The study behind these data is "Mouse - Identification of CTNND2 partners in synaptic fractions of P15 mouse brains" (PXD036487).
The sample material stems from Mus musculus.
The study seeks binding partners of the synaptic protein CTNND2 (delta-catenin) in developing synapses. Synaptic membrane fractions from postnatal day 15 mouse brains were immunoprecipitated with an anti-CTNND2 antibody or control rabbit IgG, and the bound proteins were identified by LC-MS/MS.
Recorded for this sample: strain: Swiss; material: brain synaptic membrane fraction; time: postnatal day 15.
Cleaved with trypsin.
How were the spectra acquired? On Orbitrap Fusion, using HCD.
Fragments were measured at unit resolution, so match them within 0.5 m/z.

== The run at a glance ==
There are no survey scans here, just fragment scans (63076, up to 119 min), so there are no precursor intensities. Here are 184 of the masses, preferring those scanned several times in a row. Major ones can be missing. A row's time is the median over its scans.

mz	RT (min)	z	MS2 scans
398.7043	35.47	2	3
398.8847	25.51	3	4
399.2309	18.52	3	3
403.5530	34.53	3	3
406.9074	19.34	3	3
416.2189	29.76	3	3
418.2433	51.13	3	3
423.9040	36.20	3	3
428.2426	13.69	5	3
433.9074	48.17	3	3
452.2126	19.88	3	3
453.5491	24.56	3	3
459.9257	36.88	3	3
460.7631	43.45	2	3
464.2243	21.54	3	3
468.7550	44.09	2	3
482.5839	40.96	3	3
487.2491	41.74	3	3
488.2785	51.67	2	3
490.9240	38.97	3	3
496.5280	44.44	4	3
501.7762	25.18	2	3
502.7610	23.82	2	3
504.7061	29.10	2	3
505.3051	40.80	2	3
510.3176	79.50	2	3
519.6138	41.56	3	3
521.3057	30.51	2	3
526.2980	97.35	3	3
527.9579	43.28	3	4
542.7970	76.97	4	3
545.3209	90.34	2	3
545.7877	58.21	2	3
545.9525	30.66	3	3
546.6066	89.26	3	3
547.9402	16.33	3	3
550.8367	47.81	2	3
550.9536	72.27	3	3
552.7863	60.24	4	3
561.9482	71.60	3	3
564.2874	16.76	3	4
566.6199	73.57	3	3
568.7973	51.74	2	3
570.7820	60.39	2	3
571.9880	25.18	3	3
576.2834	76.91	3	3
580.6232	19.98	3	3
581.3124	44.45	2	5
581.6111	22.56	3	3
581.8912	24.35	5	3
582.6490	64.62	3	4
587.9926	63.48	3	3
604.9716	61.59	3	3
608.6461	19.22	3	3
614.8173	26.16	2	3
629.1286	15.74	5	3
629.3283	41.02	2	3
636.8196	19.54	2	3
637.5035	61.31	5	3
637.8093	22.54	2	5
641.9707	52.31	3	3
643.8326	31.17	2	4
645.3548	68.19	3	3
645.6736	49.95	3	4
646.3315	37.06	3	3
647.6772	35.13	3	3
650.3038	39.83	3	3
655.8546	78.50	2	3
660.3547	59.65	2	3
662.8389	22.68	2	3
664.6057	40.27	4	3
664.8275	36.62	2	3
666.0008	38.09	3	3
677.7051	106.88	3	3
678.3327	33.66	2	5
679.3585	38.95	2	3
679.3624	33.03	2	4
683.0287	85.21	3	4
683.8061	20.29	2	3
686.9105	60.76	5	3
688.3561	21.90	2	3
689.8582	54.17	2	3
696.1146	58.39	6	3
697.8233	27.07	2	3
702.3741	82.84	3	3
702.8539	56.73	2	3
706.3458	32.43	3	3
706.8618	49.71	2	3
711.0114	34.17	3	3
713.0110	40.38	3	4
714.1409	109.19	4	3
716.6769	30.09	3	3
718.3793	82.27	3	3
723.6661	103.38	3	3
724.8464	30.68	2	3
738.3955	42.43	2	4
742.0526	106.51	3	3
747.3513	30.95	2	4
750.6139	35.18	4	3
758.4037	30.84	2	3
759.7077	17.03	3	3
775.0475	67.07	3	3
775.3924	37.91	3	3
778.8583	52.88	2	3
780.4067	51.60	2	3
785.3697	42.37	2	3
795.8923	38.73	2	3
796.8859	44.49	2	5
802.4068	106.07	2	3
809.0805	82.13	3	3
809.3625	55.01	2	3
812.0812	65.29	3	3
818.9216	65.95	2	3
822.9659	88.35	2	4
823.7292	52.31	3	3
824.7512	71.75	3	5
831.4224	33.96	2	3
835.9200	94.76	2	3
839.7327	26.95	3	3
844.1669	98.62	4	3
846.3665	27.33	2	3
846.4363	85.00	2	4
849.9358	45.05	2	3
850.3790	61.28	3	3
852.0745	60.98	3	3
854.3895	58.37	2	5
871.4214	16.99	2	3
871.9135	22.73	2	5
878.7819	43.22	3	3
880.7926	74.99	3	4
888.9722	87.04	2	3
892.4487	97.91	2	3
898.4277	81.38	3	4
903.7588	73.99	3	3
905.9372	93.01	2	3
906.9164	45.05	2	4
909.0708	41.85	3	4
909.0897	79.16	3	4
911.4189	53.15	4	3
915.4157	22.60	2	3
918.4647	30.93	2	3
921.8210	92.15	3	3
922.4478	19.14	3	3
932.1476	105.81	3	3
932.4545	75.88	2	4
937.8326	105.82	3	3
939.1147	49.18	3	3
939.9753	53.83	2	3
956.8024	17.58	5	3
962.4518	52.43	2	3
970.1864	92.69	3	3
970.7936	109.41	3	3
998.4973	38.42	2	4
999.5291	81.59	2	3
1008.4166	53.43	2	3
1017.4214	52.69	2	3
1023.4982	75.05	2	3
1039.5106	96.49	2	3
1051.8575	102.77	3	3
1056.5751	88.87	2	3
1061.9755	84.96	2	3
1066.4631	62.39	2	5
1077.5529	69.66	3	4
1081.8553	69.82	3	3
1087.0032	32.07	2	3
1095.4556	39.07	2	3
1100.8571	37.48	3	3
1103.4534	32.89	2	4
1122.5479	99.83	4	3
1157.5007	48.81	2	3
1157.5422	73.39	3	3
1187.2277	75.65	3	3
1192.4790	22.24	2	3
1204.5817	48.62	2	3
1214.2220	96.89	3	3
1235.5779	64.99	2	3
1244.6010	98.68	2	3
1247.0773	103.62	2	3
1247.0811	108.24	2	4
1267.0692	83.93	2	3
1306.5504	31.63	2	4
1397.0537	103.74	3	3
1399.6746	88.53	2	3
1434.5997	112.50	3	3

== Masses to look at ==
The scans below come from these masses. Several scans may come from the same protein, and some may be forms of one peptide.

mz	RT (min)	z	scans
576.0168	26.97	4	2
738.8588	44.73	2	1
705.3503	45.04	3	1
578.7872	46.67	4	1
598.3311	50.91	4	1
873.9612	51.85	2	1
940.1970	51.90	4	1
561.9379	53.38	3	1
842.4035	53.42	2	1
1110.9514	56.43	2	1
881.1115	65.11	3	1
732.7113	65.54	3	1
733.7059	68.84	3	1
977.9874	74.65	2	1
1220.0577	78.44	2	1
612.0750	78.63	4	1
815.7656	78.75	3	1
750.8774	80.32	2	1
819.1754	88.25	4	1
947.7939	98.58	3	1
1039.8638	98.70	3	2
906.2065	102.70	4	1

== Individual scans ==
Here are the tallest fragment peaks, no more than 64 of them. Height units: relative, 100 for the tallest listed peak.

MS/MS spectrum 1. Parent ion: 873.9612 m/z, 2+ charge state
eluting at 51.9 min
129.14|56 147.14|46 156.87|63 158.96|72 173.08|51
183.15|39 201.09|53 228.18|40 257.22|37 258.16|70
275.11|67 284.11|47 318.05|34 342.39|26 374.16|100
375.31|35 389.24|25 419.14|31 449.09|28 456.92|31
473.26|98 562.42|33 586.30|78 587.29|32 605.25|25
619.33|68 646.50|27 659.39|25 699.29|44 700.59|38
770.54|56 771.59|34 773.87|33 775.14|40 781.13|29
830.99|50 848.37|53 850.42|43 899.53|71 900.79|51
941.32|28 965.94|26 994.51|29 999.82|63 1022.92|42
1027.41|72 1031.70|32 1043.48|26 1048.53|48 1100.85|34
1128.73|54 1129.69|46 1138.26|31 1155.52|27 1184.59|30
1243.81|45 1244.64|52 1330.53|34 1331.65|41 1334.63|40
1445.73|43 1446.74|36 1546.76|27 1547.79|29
Best candidate: VTTDSDTQEAIIVVQK, probability 0.99
Source protein: Cadherin-22 (Cdh22, Q9WTP5)
Fragment ions: 129.14 -> y1-18; 147.14 -> y1; 173.08 -> a2; 183.15 -> b2-18; 201.09 -> b2; 257.22 -> y2-18; 275.11 -> y2; 284.11 -> b3-18; 374.16 -> y3; 375.31 -> y3+i; 389.24 -> a4; 473.26 -> y4; 586.30 -> y5; 587.29 -> y5+i; 619.33 -> b6; 699.29 -> y6; 770.54 -> y7; 771.59 -> y7+i; 773.87 -> y14(2+); 848.37 -> b8; 899.53 -> y8; 1027.41 -> y9; 1048.53 -> b10; 1128.73 -> y10; 1129.69 -> y10+i; 1243.81 -> y11; 1330.53 -> y12; 1445.73 -> y13; 1446.74 -> y13+i; 1546.76 -> y14; 1547.79 -> y14+i

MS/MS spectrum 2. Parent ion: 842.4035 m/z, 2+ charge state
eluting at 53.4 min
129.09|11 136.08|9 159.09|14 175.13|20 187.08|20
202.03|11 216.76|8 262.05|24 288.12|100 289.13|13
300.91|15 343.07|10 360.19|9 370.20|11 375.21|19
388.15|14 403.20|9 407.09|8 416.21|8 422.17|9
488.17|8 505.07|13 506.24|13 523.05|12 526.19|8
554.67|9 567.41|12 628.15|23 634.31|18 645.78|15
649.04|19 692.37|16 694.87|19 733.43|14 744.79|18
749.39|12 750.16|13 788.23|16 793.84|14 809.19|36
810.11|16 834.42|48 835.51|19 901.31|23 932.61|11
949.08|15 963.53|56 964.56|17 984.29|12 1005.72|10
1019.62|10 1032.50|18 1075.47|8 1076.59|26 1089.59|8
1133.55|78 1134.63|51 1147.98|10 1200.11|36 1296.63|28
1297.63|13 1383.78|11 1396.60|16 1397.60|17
Best candidate: GENSYGLETVCKDIR, probability 0.98
Source protein: Phosphatidylinositol-3,5-bisphosphate 3-phosphatase MTMR2 (Mtmr2, Q9Z2D1)
Fragment ions: 136.08 -> Y immonium; 159.09 -> a2; 175.13 -> y1; 187.08 -> b2; 288.12 -> y2; 360.19 -> a4; 370.20 -> b4-18; 388.15 -> b4; 403.20 -> y3; 526.19 -> b10(2+); 567.41 -> y10(2+); 634.31 -> y5; 649.04 -> y11(2+); 692.37 -> y12(2+); 733.43 -> y6; 749.39 -> y13(2+); 834.42 -> y7; 835.51 -> y7+i; 963.53 -> y8; 964.56 -> y8+i; 1032.50 -> b10-18; 1076.59 -> y9; 1133.55 -> y10; 1134.63 -> y10+i; 1296.63 -> y11; 1297.63 -> y11+i; 1383.78 -> y12; 1396.60 -> b13; 1397.60 -> b13+i

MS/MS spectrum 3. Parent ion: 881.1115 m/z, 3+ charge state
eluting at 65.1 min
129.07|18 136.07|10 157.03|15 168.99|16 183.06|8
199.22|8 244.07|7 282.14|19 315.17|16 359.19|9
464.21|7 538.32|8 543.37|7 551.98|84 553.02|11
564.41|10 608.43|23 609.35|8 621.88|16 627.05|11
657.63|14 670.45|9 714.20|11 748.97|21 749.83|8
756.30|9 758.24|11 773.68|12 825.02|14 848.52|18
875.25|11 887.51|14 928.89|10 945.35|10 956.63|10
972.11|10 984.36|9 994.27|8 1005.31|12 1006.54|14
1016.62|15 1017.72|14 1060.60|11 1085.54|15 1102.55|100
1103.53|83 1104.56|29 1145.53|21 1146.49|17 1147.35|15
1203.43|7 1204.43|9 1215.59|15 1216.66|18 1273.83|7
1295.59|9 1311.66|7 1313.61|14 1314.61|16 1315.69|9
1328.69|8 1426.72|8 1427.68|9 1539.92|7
Best candidate: EANKLAEMEEPALLPGENIKDMAK, probability 0.99
Source protein: Phosphatidylinositol-3,5-bisphosphate 3-phosphatase MTMR2 (Mtmr2, Q9Z2D1)
Fragment ions: 129.07 -> y1-18; 183.06 -> b2-18; 315.17 -> b3; 464.21 -> y4; 538.32 -> b5-18; 551.98 -> y10(2+); 608.43 -> y11(2+); 621.88 -> b11(2+); 657.63 -> b12(2+); 714.20 -> b13(2+); 748.97 -> y14(2+); 756.30 -> b7; 875.25 -> precursor-18(3+); 887.51 -> b8; 1016.62 -> b19-18(2+) or b9; 1085.54 -> y10-17; 1102.55 -> y10; 1103.53 -> y10+i; 1145.53 -> b10; 1146.49 -> b10+i; 1203.43 -> b22-18(2+); 1215.59 -> y11; 1295.59 -> b12-18; 1311.66 -> y12-17; 1313.61 -> b12; 1328.69 -> y12; 1426.72 -> b13; 1539.92 -> b14

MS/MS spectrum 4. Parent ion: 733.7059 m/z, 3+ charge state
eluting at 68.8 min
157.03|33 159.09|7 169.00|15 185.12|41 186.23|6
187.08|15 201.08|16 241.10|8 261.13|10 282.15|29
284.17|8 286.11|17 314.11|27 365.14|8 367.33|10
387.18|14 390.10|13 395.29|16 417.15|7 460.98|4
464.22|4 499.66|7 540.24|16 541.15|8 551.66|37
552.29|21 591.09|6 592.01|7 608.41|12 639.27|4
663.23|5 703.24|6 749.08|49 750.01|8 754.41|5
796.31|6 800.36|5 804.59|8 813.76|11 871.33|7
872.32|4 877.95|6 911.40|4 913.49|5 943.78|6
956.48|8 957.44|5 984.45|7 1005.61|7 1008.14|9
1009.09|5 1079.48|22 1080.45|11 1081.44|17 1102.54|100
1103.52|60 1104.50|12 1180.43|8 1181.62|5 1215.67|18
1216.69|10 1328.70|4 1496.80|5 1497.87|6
Against scan 3, the neutral mass is about 442.22 Da lighter. Shared peaks include that scan's y4, y10, y10(2+), y11, y11(2+), y12 and y14(2+). Shifted by that mass: that scan's b7 to 314.11 (b3 here), b10 to 703.24 (b6 here), b12 to 871.33 (b8 here), b13 to 984.45 (b9 here).
Best candidate: LAEMEEPALLPGENIKDMAK, probability 0.99
Source protein: Phosphatidylinositol-3,5-bisphosphate 3-phosphatase MTMR2 (Mtmr2, Q9Z2D1)
Fragment ions: 157.03 -> a2; 185.12 -> b2; 201.08 -> y2-17; 286.11 -> a3; 314.11 -> b3; 464.22 -> y4; 499.66 -> y14(3+); 540.24 -> b10-18(2+); 551.66 -> y10(2+); 608.41 -> y11(2+); 703.24 -> b6; 749.08 -> y14(2+); 800.36 -> b7; 813.76 -> y15(2+); 871.33 -> b8; 872.32 -> b8+i; 877.95 -> y16(2+); 943.78 -> y17(2+); 956.48 -> a9; 984.45 -> b9; 1005.61 -> y9; 1008.14 -> y18(2+); 1079.48 -> b10-18; 1080.45 -> b10-18+i; 1102.54 -> y10; 1103.52 -> y10+i; 1215.67 -> y11; 1216.69 -> y11+i; 1328.70 -> y12; 1496.80 -> y14; 1497.87 -> y14+i

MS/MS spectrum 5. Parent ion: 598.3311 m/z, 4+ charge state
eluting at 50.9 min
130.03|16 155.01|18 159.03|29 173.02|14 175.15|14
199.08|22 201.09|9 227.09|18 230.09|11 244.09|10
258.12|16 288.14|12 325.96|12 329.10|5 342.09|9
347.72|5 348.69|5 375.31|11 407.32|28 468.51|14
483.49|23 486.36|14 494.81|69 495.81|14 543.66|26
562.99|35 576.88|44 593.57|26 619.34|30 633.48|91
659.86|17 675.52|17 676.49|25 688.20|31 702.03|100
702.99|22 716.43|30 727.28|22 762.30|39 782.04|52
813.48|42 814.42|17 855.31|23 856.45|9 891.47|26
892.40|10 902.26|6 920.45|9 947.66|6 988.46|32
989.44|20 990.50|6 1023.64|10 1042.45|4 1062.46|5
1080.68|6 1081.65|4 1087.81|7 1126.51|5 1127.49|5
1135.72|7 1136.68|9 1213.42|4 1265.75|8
Best candidate: SRGRIPVLSWIHPESQATVTR, probability 0.99
Source protein: Phosphatidylinositol-3,5-bisphosphate 3-phosphatase MTMR2 (Mtmr2, Q9Z2D1)
Fragment ions: 159.03 -> W immonium; 175.15 -> y1; 227.09 -> b2-17; 244.09 -> b2; 258.12 -> y2-18; 375.31 -> y3; 468.51 -> b12(3+); 543.66 -> b14(3+); 562.99 -> y10(2+); 576.88 -> b10(2+); 633.48 -> b11(2+); 675.52 -> y6; 702.03 -> b12(2+); 716.43 -> y19(3+); 762.30 -> y7; 891.47 -> y8; 892.40 -> y8+i; 988.46 -> y9; 989.44 -> y9+i; 1135.72 -> b10-17; 1265.75 -> b11

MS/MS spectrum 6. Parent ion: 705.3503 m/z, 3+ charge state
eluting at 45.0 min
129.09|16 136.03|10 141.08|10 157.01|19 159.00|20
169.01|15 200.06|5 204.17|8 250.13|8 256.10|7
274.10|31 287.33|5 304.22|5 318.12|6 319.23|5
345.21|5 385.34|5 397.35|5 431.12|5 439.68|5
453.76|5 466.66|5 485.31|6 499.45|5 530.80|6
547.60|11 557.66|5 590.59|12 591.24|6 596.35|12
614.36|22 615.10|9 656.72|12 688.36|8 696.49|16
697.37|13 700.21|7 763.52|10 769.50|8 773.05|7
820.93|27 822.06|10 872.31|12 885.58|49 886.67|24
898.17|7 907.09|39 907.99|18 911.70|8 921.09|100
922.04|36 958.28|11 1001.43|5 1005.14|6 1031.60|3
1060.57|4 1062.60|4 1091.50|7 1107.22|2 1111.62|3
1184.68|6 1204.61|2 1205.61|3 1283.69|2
Best candidate: FRPLAALYAGHRGDDEAPAS, probability 0.99
Source protein: Cadherin-22 (Cdh22, Q9WTP5)
Fragment ions: 136.03 -> Y immonium; 159.00 -> y2-18; 256.10 -> y3-18; 274.10 -> y3; 304.22 -> b2; 345.21 -> y4; 385.34 -> b7(2+); 530.80 -> b10(2+); 590.59 -> b11-18(2+) or b16(3+); 614.36 -> b17(3+); 763.52 -> b14(2+); 769.50 -> b7; 820.93 -> b15(2+); 885.58 -> b16(2+); 921.09 -> b17(2+); 1005.14 -> b19(2+); 1060.57 -> b10; 1111.62 -> y11

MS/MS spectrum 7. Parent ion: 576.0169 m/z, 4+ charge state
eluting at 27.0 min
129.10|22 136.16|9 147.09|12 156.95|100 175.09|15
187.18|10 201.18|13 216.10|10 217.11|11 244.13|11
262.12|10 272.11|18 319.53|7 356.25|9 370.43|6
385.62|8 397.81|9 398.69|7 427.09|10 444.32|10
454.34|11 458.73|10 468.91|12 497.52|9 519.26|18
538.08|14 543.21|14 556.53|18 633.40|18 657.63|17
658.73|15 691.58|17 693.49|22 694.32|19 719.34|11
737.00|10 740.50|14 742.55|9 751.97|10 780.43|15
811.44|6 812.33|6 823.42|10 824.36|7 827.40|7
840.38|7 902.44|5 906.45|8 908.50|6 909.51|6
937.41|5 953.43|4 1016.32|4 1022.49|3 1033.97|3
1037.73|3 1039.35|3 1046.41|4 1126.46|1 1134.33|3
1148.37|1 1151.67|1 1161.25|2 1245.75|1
Best candidate: LPSEDSLSSASTSHSEN(deam)SVHTK, probability 0.85; alternatively anything else, probability 0.15
Source protein: Phosphatidylinositol-3,5-bisphosphate 3-phosphatase MTMR2 (Mtmr2, Q9Z2D1)
Fragment ions: 129.10 -> y1-18; 147.09 -> y1; 427.09 -> b4; 538.08 -> b11(2+); 657.63 -> y12(2+); 693.49 -> y13(2+); 719.34 -> b21(3+); 737.00 -> y14(2+); 742.55 -> b7; 780.43 -> y15(2+); 811.44 -> b8-18; 902.44 -> y8; 909.51 -> b18(2+); 1022.49 -> y9-17; 1039.35 -> y9; 1126.46 -> y10

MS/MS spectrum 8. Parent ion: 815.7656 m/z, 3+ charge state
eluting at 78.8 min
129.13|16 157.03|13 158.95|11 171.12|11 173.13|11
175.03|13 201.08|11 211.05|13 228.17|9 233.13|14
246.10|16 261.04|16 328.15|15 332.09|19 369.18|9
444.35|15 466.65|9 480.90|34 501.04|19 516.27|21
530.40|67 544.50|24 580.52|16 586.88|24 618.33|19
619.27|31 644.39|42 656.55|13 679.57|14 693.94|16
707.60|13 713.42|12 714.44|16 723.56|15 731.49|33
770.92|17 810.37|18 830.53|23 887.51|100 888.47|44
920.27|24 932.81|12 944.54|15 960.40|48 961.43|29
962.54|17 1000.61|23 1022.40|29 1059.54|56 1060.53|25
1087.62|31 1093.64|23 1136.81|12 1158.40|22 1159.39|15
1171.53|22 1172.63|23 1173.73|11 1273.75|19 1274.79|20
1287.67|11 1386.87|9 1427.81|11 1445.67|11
Best candidate: SMERDPPFVLDASLGVISRVEK, probability 0.99
Source protein: Phosphatidylinositol-3,5-bisphosphate 3-phosphatase MTMR2 (Mtmr2, Q9Z2D1)
Fragment ions: 129.13 -> y1-18; 201.08 -> b2-18; 444.35 -> y8(2+); 480.90 -> b8(2+); 501.04 -> y9(2+); 530.40 -> b9(2+); 544.50 -> y10(2+); 586.88 -> b10(2+); 618.33 -> y5; 619.27 -> b5; 644.39 -> b11(2+); 693.94 -> y13(2+); 713.42 -> y6-18; 714.44 -> y6-17 or b13-18(2+); 723.56 -> b13(2+); 731.49 -> y6; 770.92 -> b14-18(2+); 830.53 -> y7; 887.51 -> y8; 888.47 -> y8+i; 960.40 -> b8; 961.43 -> b8+i; 1000.61 -> y9; 1059.54 -> b9; 1060.53 -> b9+i; 1087.62 -> y10; 1172.63 -> b10; 1173.73 -> b10+i; 1273.75 -> y12; 1287.67 -> b11; 1386.87 -> y13; 1445.67 -> b13

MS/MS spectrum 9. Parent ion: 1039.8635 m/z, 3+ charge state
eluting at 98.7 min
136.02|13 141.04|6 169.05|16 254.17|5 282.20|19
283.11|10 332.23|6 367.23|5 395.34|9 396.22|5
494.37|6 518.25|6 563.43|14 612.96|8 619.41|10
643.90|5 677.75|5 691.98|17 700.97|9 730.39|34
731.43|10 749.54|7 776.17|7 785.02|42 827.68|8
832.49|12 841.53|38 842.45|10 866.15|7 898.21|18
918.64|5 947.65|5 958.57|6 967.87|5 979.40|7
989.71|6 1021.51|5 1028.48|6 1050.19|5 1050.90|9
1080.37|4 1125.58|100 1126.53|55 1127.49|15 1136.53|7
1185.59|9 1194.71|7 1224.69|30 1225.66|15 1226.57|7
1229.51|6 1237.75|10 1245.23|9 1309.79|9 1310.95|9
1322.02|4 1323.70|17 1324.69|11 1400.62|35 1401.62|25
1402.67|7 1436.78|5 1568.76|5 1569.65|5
Best candidate: INERYELCDTYPALLVVPANIPDEELK, probability 0.99
Source protein: Phosphatidylinositol-3,5-bisphosphate 3-phosphatase MTMR2 (Mtmr2, Q9Z2D1)
Fragment ions: 136.02 -> Y immonium; 518.25 -> y4; 563.43 -> y10(2+); 612.96 -> y11(2+); 619.41 -> b10(2+); 691.98 -> b11-18(2+); 700.97 -> b11(2+); 730.39 -> y6; 731.43 -> y6+i; 749.54 -> b12(2+); 785.02 -> b13(2+); 832.49 -> b14-18(2+); 841.53 -> b14(2+); 898.21 -> b15(2+); 918.64 -> b7; 947.65 -> b16(2+); 1021.51 -> b8; 1028.48 -> y9; 1125.58 -> y10; 1126.53 -> y10+i; 1136.53 -> b9; 1185.59 -> b21-18(2+); 1194.71 -> b21(2+); 1224.69 -> y11; 1225.66 -> y11+i; 1323.70 -> y12; 1324.69 -> y12+i; 1400.62 -> b11; 1401.62 -> b11+i; 1436.78 -> y13; 1568.76 -> b13; 1569.65 -> b13+i

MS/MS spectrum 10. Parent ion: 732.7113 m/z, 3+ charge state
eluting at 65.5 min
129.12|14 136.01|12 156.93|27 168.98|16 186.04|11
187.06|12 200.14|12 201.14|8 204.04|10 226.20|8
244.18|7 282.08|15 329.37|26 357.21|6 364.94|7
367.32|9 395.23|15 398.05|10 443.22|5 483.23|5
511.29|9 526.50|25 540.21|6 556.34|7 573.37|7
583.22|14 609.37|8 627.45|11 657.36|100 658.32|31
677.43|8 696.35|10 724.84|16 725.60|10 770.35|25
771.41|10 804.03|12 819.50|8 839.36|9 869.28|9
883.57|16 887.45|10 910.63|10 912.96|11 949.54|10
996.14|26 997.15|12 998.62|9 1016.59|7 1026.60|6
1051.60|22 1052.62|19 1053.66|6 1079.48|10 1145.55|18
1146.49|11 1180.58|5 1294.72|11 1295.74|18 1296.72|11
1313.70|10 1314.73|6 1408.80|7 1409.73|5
Compared with scan 3, the neutral mass is about 445.20 Da lighter. Recurring here: scan 3's b8, b10 and b12. Moved by the same mass, divided by the ion's charge: that scan's y10 to 657.36 (y6 here), y10(2+) to 329.37 (y6(2+) here), y12 to 883.57 (y8 here), y14(2+) to 526.50 (y10(2+) here).
Best candidate: EANKLAEMEEPALLPGENIK, probability 0.99
Source protein: Phosphatidylinositol-3,5-bisphosphate 3-phosphatase MTMR2 (Mtmr2, Q9Z2D1)
Fragment ions: 129.12 -> y1-18; 329.37 -> y6(2+); 357.21 -> y3-17; 443.22 -> b4; 526.50 -> y10(2+); 556.34 -> b5; 573.37 -> b10(2+); 609.37 -> b6-18; 627.45 -> b6; 657.36 -> y6; 658.32 -> y6+i; 770.35 -> y7 or b14(2+); 883.57 -> y8; 887.45 -> b8; 998.62 -> y18(2+); 1051.60 -> y10; 1145.55 -> b10; 1146.49 -> b10+i; 1180.58 -> y11; 1313.70 -> b12; 1314.73 -> b12+i; 1408.80 -> b13-18; 1409.73 -> b13-18+i

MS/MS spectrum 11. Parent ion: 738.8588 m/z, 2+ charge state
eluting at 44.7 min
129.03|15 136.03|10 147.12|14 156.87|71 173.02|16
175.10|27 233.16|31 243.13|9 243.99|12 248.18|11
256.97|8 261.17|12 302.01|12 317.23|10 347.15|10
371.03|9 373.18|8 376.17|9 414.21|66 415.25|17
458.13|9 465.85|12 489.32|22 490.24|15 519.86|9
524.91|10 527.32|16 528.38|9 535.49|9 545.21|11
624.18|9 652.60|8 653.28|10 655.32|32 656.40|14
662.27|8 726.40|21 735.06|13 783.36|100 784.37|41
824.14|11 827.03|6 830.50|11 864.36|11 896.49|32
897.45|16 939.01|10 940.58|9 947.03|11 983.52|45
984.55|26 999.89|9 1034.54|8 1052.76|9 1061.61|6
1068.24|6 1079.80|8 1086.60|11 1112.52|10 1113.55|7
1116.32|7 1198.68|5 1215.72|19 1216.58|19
Best candidate: SSSCESLGAQLPAAR, probability 0.99
Source protein: Phosphatidylinositol-3,5-bisphosphate 3-phosphatase MTMR2 (Mtmr2, Q9Z2D1)
Fragment ions: 147.12 -> a2; 175.10 -> y1 or b2; 243.99 -> b3-18; 317.23 -> y3; 347.15 -> b4-18; 414.21 -> y4; 415.25 -> y4+i; 527.32 -> y5; 655.32 -> y6; 656.40 -> y6+i; 726.40 -> y7; 783.36 -> y8; 784.37 -> y8+i; 896.49 -> y9; 897.45 -> y9+i; 983.52 -> y10; 984.55 -> y10+i; 1112.52 -> y11; 1113.55 -> y11+i; 1198.68 -> y12-17; 1215.72 -> y12

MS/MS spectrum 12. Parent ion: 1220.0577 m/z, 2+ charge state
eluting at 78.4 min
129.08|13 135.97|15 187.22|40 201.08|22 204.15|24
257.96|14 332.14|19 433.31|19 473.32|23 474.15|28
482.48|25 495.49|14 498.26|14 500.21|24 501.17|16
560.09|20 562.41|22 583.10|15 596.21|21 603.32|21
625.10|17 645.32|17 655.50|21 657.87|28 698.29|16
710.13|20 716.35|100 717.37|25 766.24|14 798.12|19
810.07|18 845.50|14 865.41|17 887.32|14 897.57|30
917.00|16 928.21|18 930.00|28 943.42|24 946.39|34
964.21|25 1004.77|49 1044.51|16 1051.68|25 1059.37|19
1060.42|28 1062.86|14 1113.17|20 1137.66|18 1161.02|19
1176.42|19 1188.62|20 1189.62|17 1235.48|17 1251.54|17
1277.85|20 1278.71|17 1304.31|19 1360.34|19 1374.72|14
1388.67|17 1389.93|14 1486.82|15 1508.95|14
Best candidate: TDKEEIPFVETVSVNDDNTSEA, probability 0.90
Source protein: Nuclear receptor-interacting protein 3 (Nrip3, Q9JJR9)
Fragment ions: 201.08 -> y2-18; 474.15 -> b4; 603.32 -> b5; 698.29 -> b6-18; 716.35 -> b6; 717.37 -> b6+i; 865.41 -> y8; 943.42 -> b8-17; 946.39 -> y9-18; 964.21 -> y9; 1051.68 -> y10; 1059.37 -> b9; 1188.62 -> b10; 1189.62 -> b10+i; 1251.54 -> y12; 1388.67 -> b12

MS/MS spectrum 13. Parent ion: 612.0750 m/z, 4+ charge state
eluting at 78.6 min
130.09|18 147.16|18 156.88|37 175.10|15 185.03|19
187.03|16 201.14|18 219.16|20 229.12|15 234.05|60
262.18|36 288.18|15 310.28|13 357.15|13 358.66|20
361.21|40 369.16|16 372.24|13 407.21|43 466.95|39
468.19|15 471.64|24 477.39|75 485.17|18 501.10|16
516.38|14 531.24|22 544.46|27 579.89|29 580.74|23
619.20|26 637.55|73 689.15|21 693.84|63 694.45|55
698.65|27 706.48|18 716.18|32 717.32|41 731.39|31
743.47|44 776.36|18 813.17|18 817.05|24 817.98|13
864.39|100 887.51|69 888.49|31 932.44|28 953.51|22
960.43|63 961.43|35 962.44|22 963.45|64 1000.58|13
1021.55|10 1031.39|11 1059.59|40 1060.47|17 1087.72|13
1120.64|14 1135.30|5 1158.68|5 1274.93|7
Same neutral mass as scan 8, at another charge and at about the same time. The peaks in common include that scan's b8, b9, y6, y8, y9, y10, y10(2+) and y13(2+).
Best candidate: SMERDPPFVLDASLGVISRVEK, probability 0.99
Source protein: Phosphatidylinositol-3,5-bisphosphate 3-phosphatase MTMR2 (Mtmr2, Q9Z2D1)
Fragment ions: 130.09 -> y1-17; 147.16 -> y1; 201.14 -> b2-18; 219.16 -> b2; 310.28 -> b5(2+); 357.15 -> y3-18; 358.66 -> b6(2+); 407.21 -> b7(2+); 531.24 -> y4; 544.46 -> y10(2+); 579.89 -> y11(2+); 619.20 -> b5; 637.55 -> y12(2+); 693.84 -> y13(2+); 716.18 -> b6; 731.39 -> y6; 743.47 -> y14(2+); 817.05 -> y15(2+); 887.51 -> y8; 888.49 -> y8+i; 932.44 -> a8; 960.43 -> b8; 961.43 -> b8+i; 1000.58 -> y9; 1059.59 -> b9; 1060.47 -> b9+i; 1087.72 -> y10; 1158.68 -> y11

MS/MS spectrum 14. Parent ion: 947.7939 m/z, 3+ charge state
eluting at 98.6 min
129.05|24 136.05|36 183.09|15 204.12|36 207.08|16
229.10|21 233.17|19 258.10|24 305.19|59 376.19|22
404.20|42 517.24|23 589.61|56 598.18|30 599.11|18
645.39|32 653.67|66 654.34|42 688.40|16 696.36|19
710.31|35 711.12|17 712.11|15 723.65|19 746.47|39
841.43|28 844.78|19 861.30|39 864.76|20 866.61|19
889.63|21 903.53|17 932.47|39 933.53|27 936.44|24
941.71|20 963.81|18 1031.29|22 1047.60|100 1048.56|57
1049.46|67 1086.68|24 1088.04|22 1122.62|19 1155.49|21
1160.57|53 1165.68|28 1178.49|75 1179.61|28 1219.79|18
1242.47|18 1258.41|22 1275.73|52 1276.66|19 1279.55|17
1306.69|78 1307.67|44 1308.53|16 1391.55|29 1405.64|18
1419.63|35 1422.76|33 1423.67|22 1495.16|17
Best candidate: YAIDRDSDLEQIFDIDADTGAIVTGK, probability 0.99
Source protein: Cadherin-22 (Cdh22, Q9WTP5)
Fragment ions: 129.05 -> y1-18; 136.05 -> Y immonium; 204.12 -> y2; 207.08 -> a2; 305.19 -> y3; 404.20 -> y4; 517.24 -> y5; 645.39 -> y7; 653.67 -> b11(2+); 710.31 -> b12(2+); 746.47 -> y8; 841.43 -> b14(2+); 861.30 -> y9; 932.47 -> y10; 933.53 -> y10+i; 936.44 -> b8; 1047.60 -> y11; 1049.46 -> b9; 1160.57 -> y12; 1178.49 -> b10; 1179.61 -> b10+i; 1219.79 -> b22(2+); 1275.73 -> y13; 1276.66 -> y13+i; 1306.69 -> b11; 1307.67 -> b11+i; 1405.64 -> y14-17; 1419.63 -> b12; 1422.76 -> y14; 1423.67 -> y14+i

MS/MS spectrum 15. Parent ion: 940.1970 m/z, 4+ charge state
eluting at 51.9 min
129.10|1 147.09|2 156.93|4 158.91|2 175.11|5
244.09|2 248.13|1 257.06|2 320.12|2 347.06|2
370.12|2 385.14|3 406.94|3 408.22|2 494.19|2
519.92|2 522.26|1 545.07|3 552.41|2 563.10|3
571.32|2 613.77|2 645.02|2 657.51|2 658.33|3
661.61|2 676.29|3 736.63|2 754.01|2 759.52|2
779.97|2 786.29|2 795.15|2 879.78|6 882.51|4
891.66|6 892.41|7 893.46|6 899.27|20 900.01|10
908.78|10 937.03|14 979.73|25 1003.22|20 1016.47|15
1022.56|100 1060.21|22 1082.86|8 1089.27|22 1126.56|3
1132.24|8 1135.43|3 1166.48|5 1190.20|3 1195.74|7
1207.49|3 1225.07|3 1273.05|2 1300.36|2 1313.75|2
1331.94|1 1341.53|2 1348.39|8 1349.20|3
Best candidate: SSSCESLGAQLPAARLPSEDSLSSASTSHSENSVHTK, probability 0.99
Source protein: Phosphatidylinositol-3,5-bisphosphate 3-phosphatase MTMR2 (Mtmr2, Q9Z2D1)
Fragment ions: 175.11 -> b2; 347.06 -> b4-18; 385.14 -> y3; 494.19 -> b5; 676.29 -> b7-18; 779.97 -> y15(2+); 899.27 -> y26(3+); 937.03 -> y27(3+); 979.73 -> y28(3+); 1003.22 -> y29(3+); 1022.56 -> y30(3+); 1060.21 -> y31(3+); 1089.27 -> y32(3+); 1132.24 -> y33(3+); 1166.48 -> y34(3+); 1313.75 -> y12; 1348.39 -> y26(2+)

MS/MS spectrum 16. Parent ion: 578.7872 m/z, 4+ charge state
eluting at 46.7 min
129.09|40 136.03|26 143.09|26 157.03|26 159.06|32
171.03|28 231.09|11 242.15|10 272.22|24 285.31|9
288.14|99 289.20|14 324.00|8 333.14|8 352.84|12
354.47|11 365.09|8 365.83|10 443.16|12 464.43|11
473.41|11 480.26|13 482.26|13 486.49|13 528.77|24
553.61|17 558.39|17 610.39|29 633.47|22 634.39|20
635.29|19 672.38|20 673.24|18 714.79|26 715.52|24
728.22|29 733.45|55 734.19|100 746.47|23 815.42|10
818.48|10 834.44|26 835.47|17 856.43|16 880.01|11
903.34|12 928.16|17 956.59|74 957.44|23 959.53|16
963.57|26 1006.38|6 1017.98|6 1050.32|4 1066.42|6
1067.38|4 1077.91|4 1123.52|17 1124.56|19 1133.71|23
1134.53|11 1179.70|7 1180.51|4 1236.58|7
Against scan 2, the neutral mass is about 628.33 Da heavier. Shared peaks include scan 2's y2, y5, y6, y7, y8 and y10. Moved by the same mass: scan 2's b2 to 815.42 (b9 here).
Best candidate: IGGASSRGENSYGLETVCKDIR, probability 0.99
Source protein: Phosphatidylinositol-3,5-bisphosphate 3-phosphatase MTMR2 (Mtmr2, Q9Z2D1)
Fragment ions: 136.03 -> Y immonium; 143.09 -> a2; 171.03 -> b2; 288.14 -> y2; 482.26 -> y8(2+); 634.39 -> y5; 672.38 -> y18(3+); 714.79 -> y20(3+); 733.45 -> y6; 815.42 -> b9; 834.44 -> y7; 835.47 -> y7+i; 963.57 -> y8; 1133.71 -> y10; 1134.53 -> y10+i; 1179.70 -> b12; 1180.51 -> b12+i; 1236.58 -> b13

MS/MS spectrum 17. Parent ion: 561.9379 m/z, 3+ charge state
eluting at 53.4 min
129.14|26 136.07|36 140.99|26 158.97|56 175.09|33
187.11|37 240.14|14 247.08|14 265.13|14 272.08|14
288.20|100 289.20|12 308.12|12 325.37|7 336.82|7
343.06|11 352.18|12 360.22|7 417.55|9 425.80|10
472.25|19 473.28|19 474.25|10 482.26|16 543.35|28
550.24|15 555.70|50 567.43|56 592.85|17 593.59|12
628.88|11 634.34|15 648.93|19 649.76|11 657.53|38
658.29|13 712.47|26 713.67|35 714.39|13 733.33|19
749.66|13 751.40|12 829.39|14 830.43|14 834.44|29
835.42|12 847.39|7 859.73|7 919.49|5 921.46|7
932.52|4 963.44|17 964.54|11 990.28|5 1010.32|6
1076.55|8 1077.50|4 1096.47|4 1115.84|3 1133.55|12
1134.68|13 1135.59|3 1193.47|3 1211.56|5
The same neutral mass as scan 2, in a different charge state and at about the same time. The peaks in common include scan 2's y6, y7, y8, y9, y10, y10(2+), y11(2+) and y13(2+).
Best candidate: GENSYGLETVCKDIR, probability 0.99
Source protein: Phosphatidylinositol-3,5-bisphosphate 3-phosphatase MTMR2 (Mtmr2, Q9Z2D1)
Fragment ions: 136.07 -> Y immonium; 158.97 -> a2; 175.09 -> y1; 187.11 -> b2; 288.20 -> y2; 352.18 -> b7-18(2+); 425.80 -> b8(2+); 473.28 -> y8-18(2+); 482.26 -> y8(2+); 567.43 -> y10(2+); 634.34 -> y5; 648.93 -> y11(2+); 733.33 -> y6; 749.66 -> y13(2+); 834.44 -> y7; 835.42 -> y7+i; 963.44 -> y8; 964.54 -> y8+i; 1076.55 -> y9; 1077.50 -> y9+i; 1133.55 -> y10

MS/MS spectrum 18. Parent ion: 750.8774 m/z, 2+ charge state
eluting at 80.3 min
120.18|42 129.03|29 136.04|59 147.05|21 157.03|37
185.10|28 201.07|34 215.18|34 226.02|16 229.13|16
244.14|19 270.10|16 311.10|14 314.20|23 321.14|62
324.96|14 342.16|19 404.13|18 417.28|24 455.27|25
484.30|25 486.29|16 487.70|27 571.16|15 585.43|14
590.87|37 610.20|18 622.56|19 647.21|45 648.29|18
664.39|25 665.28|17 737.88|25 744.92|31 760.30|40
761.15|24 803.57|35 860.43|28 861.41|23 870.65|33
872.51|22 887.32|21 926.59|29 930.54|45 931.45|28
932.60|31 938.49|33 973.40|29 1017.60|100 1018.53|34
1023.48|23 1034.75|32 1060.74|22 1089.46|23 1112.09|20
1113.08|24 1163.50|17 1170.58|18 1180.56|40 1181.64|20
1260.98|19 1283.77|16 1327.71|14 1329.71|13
Best candidate: (ac)-MFYSGLLTEGGRK, probability 0.99
Source protein: Nuclear receptor-interacting protein 3 (Nrip3, Q9JJR9)
Fragment ions: 120.18 -> F immonium; 129.03 -> y1-18; 136.04 -> Y immonium; 147.05 -> y1; 321.14 -> b2; 342.16 -> y3-18; 417.28 -> y4; 484.30 -> b3; 571.16 -> b4; 590.87 -> y11(2+); 610.20 -> b5-18; 647.21 -> y6; 648.29 -> y6+i; 664.39 -> y12(2+); 760.30 -> y7; 761.15 -> y7+i; 930.54 -> y9; 931.45 -> y9+i; 1017.60 -> y10; 1018.53 -> y10+i; 1163.50 -> y11-17; 1180.56 -> y11; 1181.64 -> y11+i; 1327.71 -> y12

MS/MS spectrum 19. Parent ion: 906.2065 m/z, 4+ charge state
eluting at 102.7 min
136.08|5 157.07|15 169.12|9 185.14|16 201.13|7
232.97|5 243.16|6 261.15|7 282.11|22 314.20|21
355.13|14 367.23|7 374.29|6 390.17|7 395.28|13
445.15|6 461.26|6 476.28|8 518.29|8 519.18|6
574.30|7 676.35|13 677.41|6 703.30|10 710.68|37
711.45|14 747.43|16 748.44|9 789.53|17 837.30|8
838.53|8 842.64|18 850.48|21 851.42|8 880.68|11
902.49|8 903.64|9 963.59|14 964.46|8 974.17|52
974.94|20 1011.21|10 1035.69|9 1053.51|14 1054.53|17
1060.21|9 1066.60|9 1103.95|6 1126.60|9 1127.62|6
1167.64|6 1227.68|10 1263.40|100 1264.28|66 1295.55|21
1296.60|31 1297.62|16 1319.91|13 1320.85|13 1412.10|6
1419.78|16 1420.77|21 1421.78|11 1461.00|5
Relative to scan 4, this peptide measures about 1422.70 Da heavier. Shared peaks include scan 4's b2, b3 and b6. Shifted by that mass, divided by the ion's charge: that scan's y10(2+) to 1263.40 (y23(2+) here), y11(2+) to 1319.91 (y24(2+) here), y14(3+) to 974.17 (y27(3+) here).
Best candidate: LAEMEEPALLPGENIKDMAKDVTYICPFTGAVR, probability 0.90
Source protein: Phosphatidylinositol-3,5-bisphosphate 3-phosphatase MTMR2 (Mtmr2, Q9Z2D1)
Fragment ions: 136.08 -> Y immonium; 157.07 -> a2 or y1-18; 185.14 -> b2; 314.20 -> b3; 374.29 -> y7(2+); 445.15 -> b4; 574.30 -> b5; 703.30 -> b6; 747.43 -> y7; 748.44 -> y7+i; 842.64 -> y23(3+); 850.48 -> y8; 851.42 -> y8+i; 963.59 -> y9; 964.46 -> y9+i; 974.17 -> y27(3+); 1060.21 -> y29(3+); 1126.60 -> y10; 1127.62 -> y10+i; 1227.68 -> y11; 1263.40 -> y23(2+); 1319.91 -> y24(2+); 1412.10 -> y26(2+)

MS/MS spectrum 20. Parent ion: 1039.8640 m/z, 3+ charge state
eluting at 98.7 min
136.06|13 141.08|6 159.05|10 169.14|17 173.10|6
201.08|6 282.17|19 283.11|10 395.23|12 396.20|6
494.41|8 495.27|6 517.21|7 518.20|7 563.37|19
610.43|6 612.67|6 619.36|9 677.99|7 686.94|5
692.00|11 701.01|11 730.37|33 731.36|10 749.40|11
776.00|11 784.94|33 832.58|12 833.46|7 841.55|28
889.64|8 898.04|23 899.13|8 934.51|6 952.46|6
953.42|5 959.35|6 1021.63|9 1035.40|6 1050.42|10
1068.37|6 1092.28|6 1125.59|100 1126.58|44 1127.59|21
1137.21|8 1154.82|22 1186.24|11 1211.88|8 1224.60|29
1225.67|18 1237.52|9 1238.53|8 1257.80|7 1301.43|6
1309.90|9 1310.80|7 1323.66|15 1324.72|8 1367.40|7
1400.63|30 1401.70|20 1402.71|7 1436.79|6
Same precursor as scan 9 and at about the same time. Shared peaks include that scan's b14(2+), b15(2+), y6, y10, y10(2+), y11, y12 and y13.
Best candidate: INERYELCDTYPALLVVPANIPDEELK, probability 0.90
Source protein: Phosphatidylinositol-3,5-bisphosphate 3-phosphatase MTMR2 (Mtmr2, Q9Z2D1)
Fragment ions: 136.06 -> Y immonium; 563.37 -> y10(2+); 619.36 -> b10(2+); 701.01 -> b11(2+); 730.37 -> y6; 731.36 -> y6+i; 749.40 -> b12(2+); 784.94 -> b13(2+); 832.58 -> b14-18(2+); 841.55 -> b14(2+); 898.04 -> b15(2+); 1125.59 -> y10; 1126.58 -> y10+i; 1224.60 -> y11; 1225.67 -> y11+i; 1237.52 -> b10; 1238.53 -> b10+i; 1323.66 -> y12; 1324.72 -> y12+i; 1400.63 -> b11; 1401.70 -> b11+i; 1436.79 -> y13

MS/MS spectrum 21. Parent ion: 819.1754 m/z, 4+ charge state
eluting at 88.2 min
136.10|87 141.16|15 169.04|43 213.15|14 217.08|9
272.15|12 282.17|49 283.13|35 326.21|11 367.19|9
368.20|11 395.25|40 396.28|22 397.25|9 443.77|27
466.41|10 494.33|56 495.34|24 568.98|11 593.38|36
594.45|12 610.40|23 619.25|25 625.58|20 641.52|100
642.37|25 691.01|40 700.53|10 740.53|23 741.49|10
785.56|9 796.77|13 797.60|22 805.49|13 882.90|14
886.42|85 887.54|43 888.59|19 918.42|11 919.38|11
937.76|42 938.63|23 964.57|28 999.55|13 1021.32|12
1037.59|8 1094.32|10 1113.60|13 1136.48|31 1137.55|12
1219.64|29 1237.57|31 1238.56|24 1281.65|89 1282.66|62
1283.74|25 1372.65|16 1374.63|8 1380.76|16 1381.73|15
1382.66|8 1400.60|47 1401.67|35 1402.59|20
Compared with scan 20, the neutral mass is about 156.10 Da heavier. The peaks in common include that scan's b10, b10(2+) and b11. Moved by the same mass, divided by the ion's charge: that scan's y6 to 886.42 (y7 here), y10 to 1281.65 (y11 here), y10(2+) to 641.52 (y11(2+) here), y11 to 1380.76 (y12 here).
Best candidate: INERYELCDTYPALLVVPANIPDEELKR, probability 0.99
Source protein: Phosphatidylinositol-3,5-bisphosphate 3-phosphatase MTMR2 (Mtmr2, Q9Z2D1)
Fragment ions: 136.10 -> Y immonium; 395.25 -> y6(2+); 443.77 -> y7(2+); 568.98 -> b9(2+); 619.25 -> b10(2+); 625.58 -> y17(3+); 641.52 -> y11(2+); 691.01 -> y12(2+); 740.53 -> y13(2+) or b12-18(2+); 805.49 -> b6; 886.42 -> y7; 887.54 -> y7+i; 918.42 -> b7; 937.76 -> y17(2+); 999.55 -> y8; 1021.32 -> b8; 1113.60 -> y9; 1136.48 -> b9; 1137.55 -> b9+i; 1237.57 -> b10; 1238.56 -> b10+i; 1281.65 -> y11; 1282.66 -> y11+i; 1380.76 -> y12; 1381.73 -> y12+i; 1400.60 -> b11; 1401.67 -> b11+i

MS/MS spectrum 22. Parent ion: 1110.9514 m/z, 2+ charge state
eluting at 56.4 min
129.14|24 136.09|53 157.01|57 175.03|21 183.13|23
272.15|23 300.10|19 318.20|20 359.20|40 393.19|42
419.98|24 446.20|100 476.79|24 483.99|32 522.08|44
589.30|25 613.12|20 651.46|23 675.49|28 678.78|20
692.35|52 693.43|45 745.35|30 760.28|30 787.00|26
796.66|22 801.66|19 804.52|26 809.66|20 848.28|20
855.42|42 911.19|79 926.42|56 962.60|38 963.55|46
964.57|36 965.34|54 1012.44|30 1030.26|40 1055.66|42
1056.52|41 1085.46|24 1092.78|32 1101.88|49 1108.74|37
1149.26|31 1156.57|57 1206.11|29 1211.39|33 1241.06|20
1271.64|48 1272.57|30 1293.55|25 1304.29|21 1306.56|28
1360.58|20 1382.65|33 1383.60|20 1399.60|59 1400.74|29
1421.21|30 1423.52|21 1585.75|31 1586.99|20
Best candidate: YNDEGGGEQDTEAYDMSALR, probability 0.99
Source protein: Cadherin-22 (Cdh22, Q9WTP5)
Fragment ions: 175.03 -> y1; 359.20 -> y3; 393.19 -> b3; 446.20 -> y4; 522.08 -> b4; 692.35 -> y6; 855.42 -> y7; 926.42 -> y8; 1055.66 -> y9; 1101.88 -> precursor-18(2+); 1156.57 -> y10; 1271.64 -> y11; 1272.57 -> y11+i; 1399.60 -> y12; 1400.74 -> y12+i; 1585.75 -> y14

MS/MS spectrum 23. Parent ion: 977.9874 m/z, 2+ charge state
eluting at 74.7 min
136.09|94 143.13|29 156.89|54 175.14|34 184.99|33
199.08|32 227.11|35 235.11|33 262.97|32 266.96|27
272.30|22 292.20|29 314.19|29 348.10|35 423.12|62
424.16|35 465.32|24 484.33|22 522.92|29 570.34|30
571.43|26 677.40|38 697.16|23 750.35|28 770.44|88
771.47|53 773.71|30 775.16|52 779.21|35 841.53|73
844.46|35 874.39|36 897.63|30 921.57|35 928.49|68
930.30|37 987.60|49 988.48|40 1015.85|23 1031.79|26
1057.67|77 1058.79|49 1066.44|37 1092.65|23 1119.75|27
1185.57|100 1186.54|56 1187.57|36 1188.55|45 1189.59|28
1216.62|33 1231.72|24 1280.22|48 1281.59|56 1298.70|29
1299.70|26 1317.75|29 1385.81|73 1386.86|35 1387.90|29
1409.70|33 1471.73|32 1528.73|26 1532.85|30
Best candidate: MYQFSIQESAPIGTAVGR, probability 0.99
Source protein: Cadherin-22 (Cdh22, Q9WTP5)
Fragment ions: 136.09 -> Y immonium; 175.14 -> y1; 314.19 -> y3-17; 423.12 -> b3; 570.34 -> b4; 770.44 -> y8 or b6; 841.53 -> y9; 928.49 -> y10; 1057.67 -> y11; 1058.79 -> y11+i; 1185.57 -> y12 or b10; 1298.70 -> y13; 1299.70 -> y13+i; 1385.81 -> y14; 1386.86 -> y14+i; 1532.85 -> y15

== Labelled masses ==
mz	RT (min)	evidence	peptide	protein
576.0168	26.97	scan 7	LPSEDSLSSASTSHSEN(deam)SVHTK	Mtmr2
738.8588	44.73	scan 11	SSSCESLGAQLPAAR	Mtmr2
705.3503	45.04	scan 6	FRPLAALYAGHRGDDEAPAS	Cdh22
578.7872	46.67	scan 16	IGGASSRGENSYGLETVCKDIR	Mtmr2
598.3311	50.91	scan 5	SRGRIPVLSWIHPESQATVTR	Mtmr2
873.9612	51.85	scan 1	VTTDSDTQEAIIVVQK	Cdh22
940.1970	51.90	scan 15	SSSCESLGAQLPAARLPSEDSLSSASTSHSENSVHTK	Mtmr2
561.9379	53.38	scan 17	GENSYGLETVCKDIR	Mtmr2
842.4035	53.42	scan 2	GENSYGLETVCKDIR	Mtmr2
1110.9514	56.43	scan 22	YNDEGGGEQDTEAYDMSALR	Cdh22
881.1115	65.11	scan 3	EANKLAEMEEPALLPGENIKDMAK	Mtmr2
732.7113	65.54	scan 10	EANKLAEMEEPALLPGENIK	Mtmr2
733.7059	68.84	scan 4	LAEMEEPALLPGENIKDMAK	Mtmr2
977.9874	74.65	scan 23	MYQFSIQESAPIGTAVGR	Cdh22
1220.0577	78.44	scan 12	TDKEEIPFVETVSVNDDNTSEA	Nrip3
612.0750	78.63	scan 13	SMERDPPFVLDASLGVISRVEK	Mtmr2
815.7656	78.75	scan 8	SMERDPPFVLDASLGVISRVEK	Mtmr2
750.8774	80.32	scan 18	(ac)-MFYSGLLTEGGRK	Nrip3
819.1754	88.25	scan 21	INERYELCDTYPALLVVPANIPDEELKR	Mtmr2
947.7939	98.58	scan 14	YAIDRDSDLEQIFDIDADTGAIVTGK	Cdh22
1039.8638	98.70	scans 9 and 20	INERYELCDTYPALLVVPANIPDEELK	Mtmr2
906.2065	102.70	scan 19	LAEMEEPALLPGENIKDMAKDVTYICPFTGAVR	Mtmr2

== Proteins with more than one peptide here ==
- Scans 1, 6, 14, 22 and 23: 5 peptides of Cadherin-22 (Cdh22, Q9WTP5). These scans cover residues 278-295, 326-341, 427-452, 667-686 and 794-813 of its 813 residues.
- Scans 2, 3, 4, 5, 7, 8, 9, 10, 11, 13, 15, 16, 17, 19, 20 and 21: 13 peptides of Phosphatidylinositol-3,5-bisphosphate 3-phosphatase MTMR2 (Mtmr2, Q9Z2D1). These scans cover residues 4-40, 66-102, 116-159, 230-257 and 263-283 of its 643 residues.
- Scans 12 and 18: 2 peptides of Nuclear receptor-interacting protein 3 (Nrip3, Q9JJR9). These scans cover residues 1-13 and 219-240 of its 240 residues.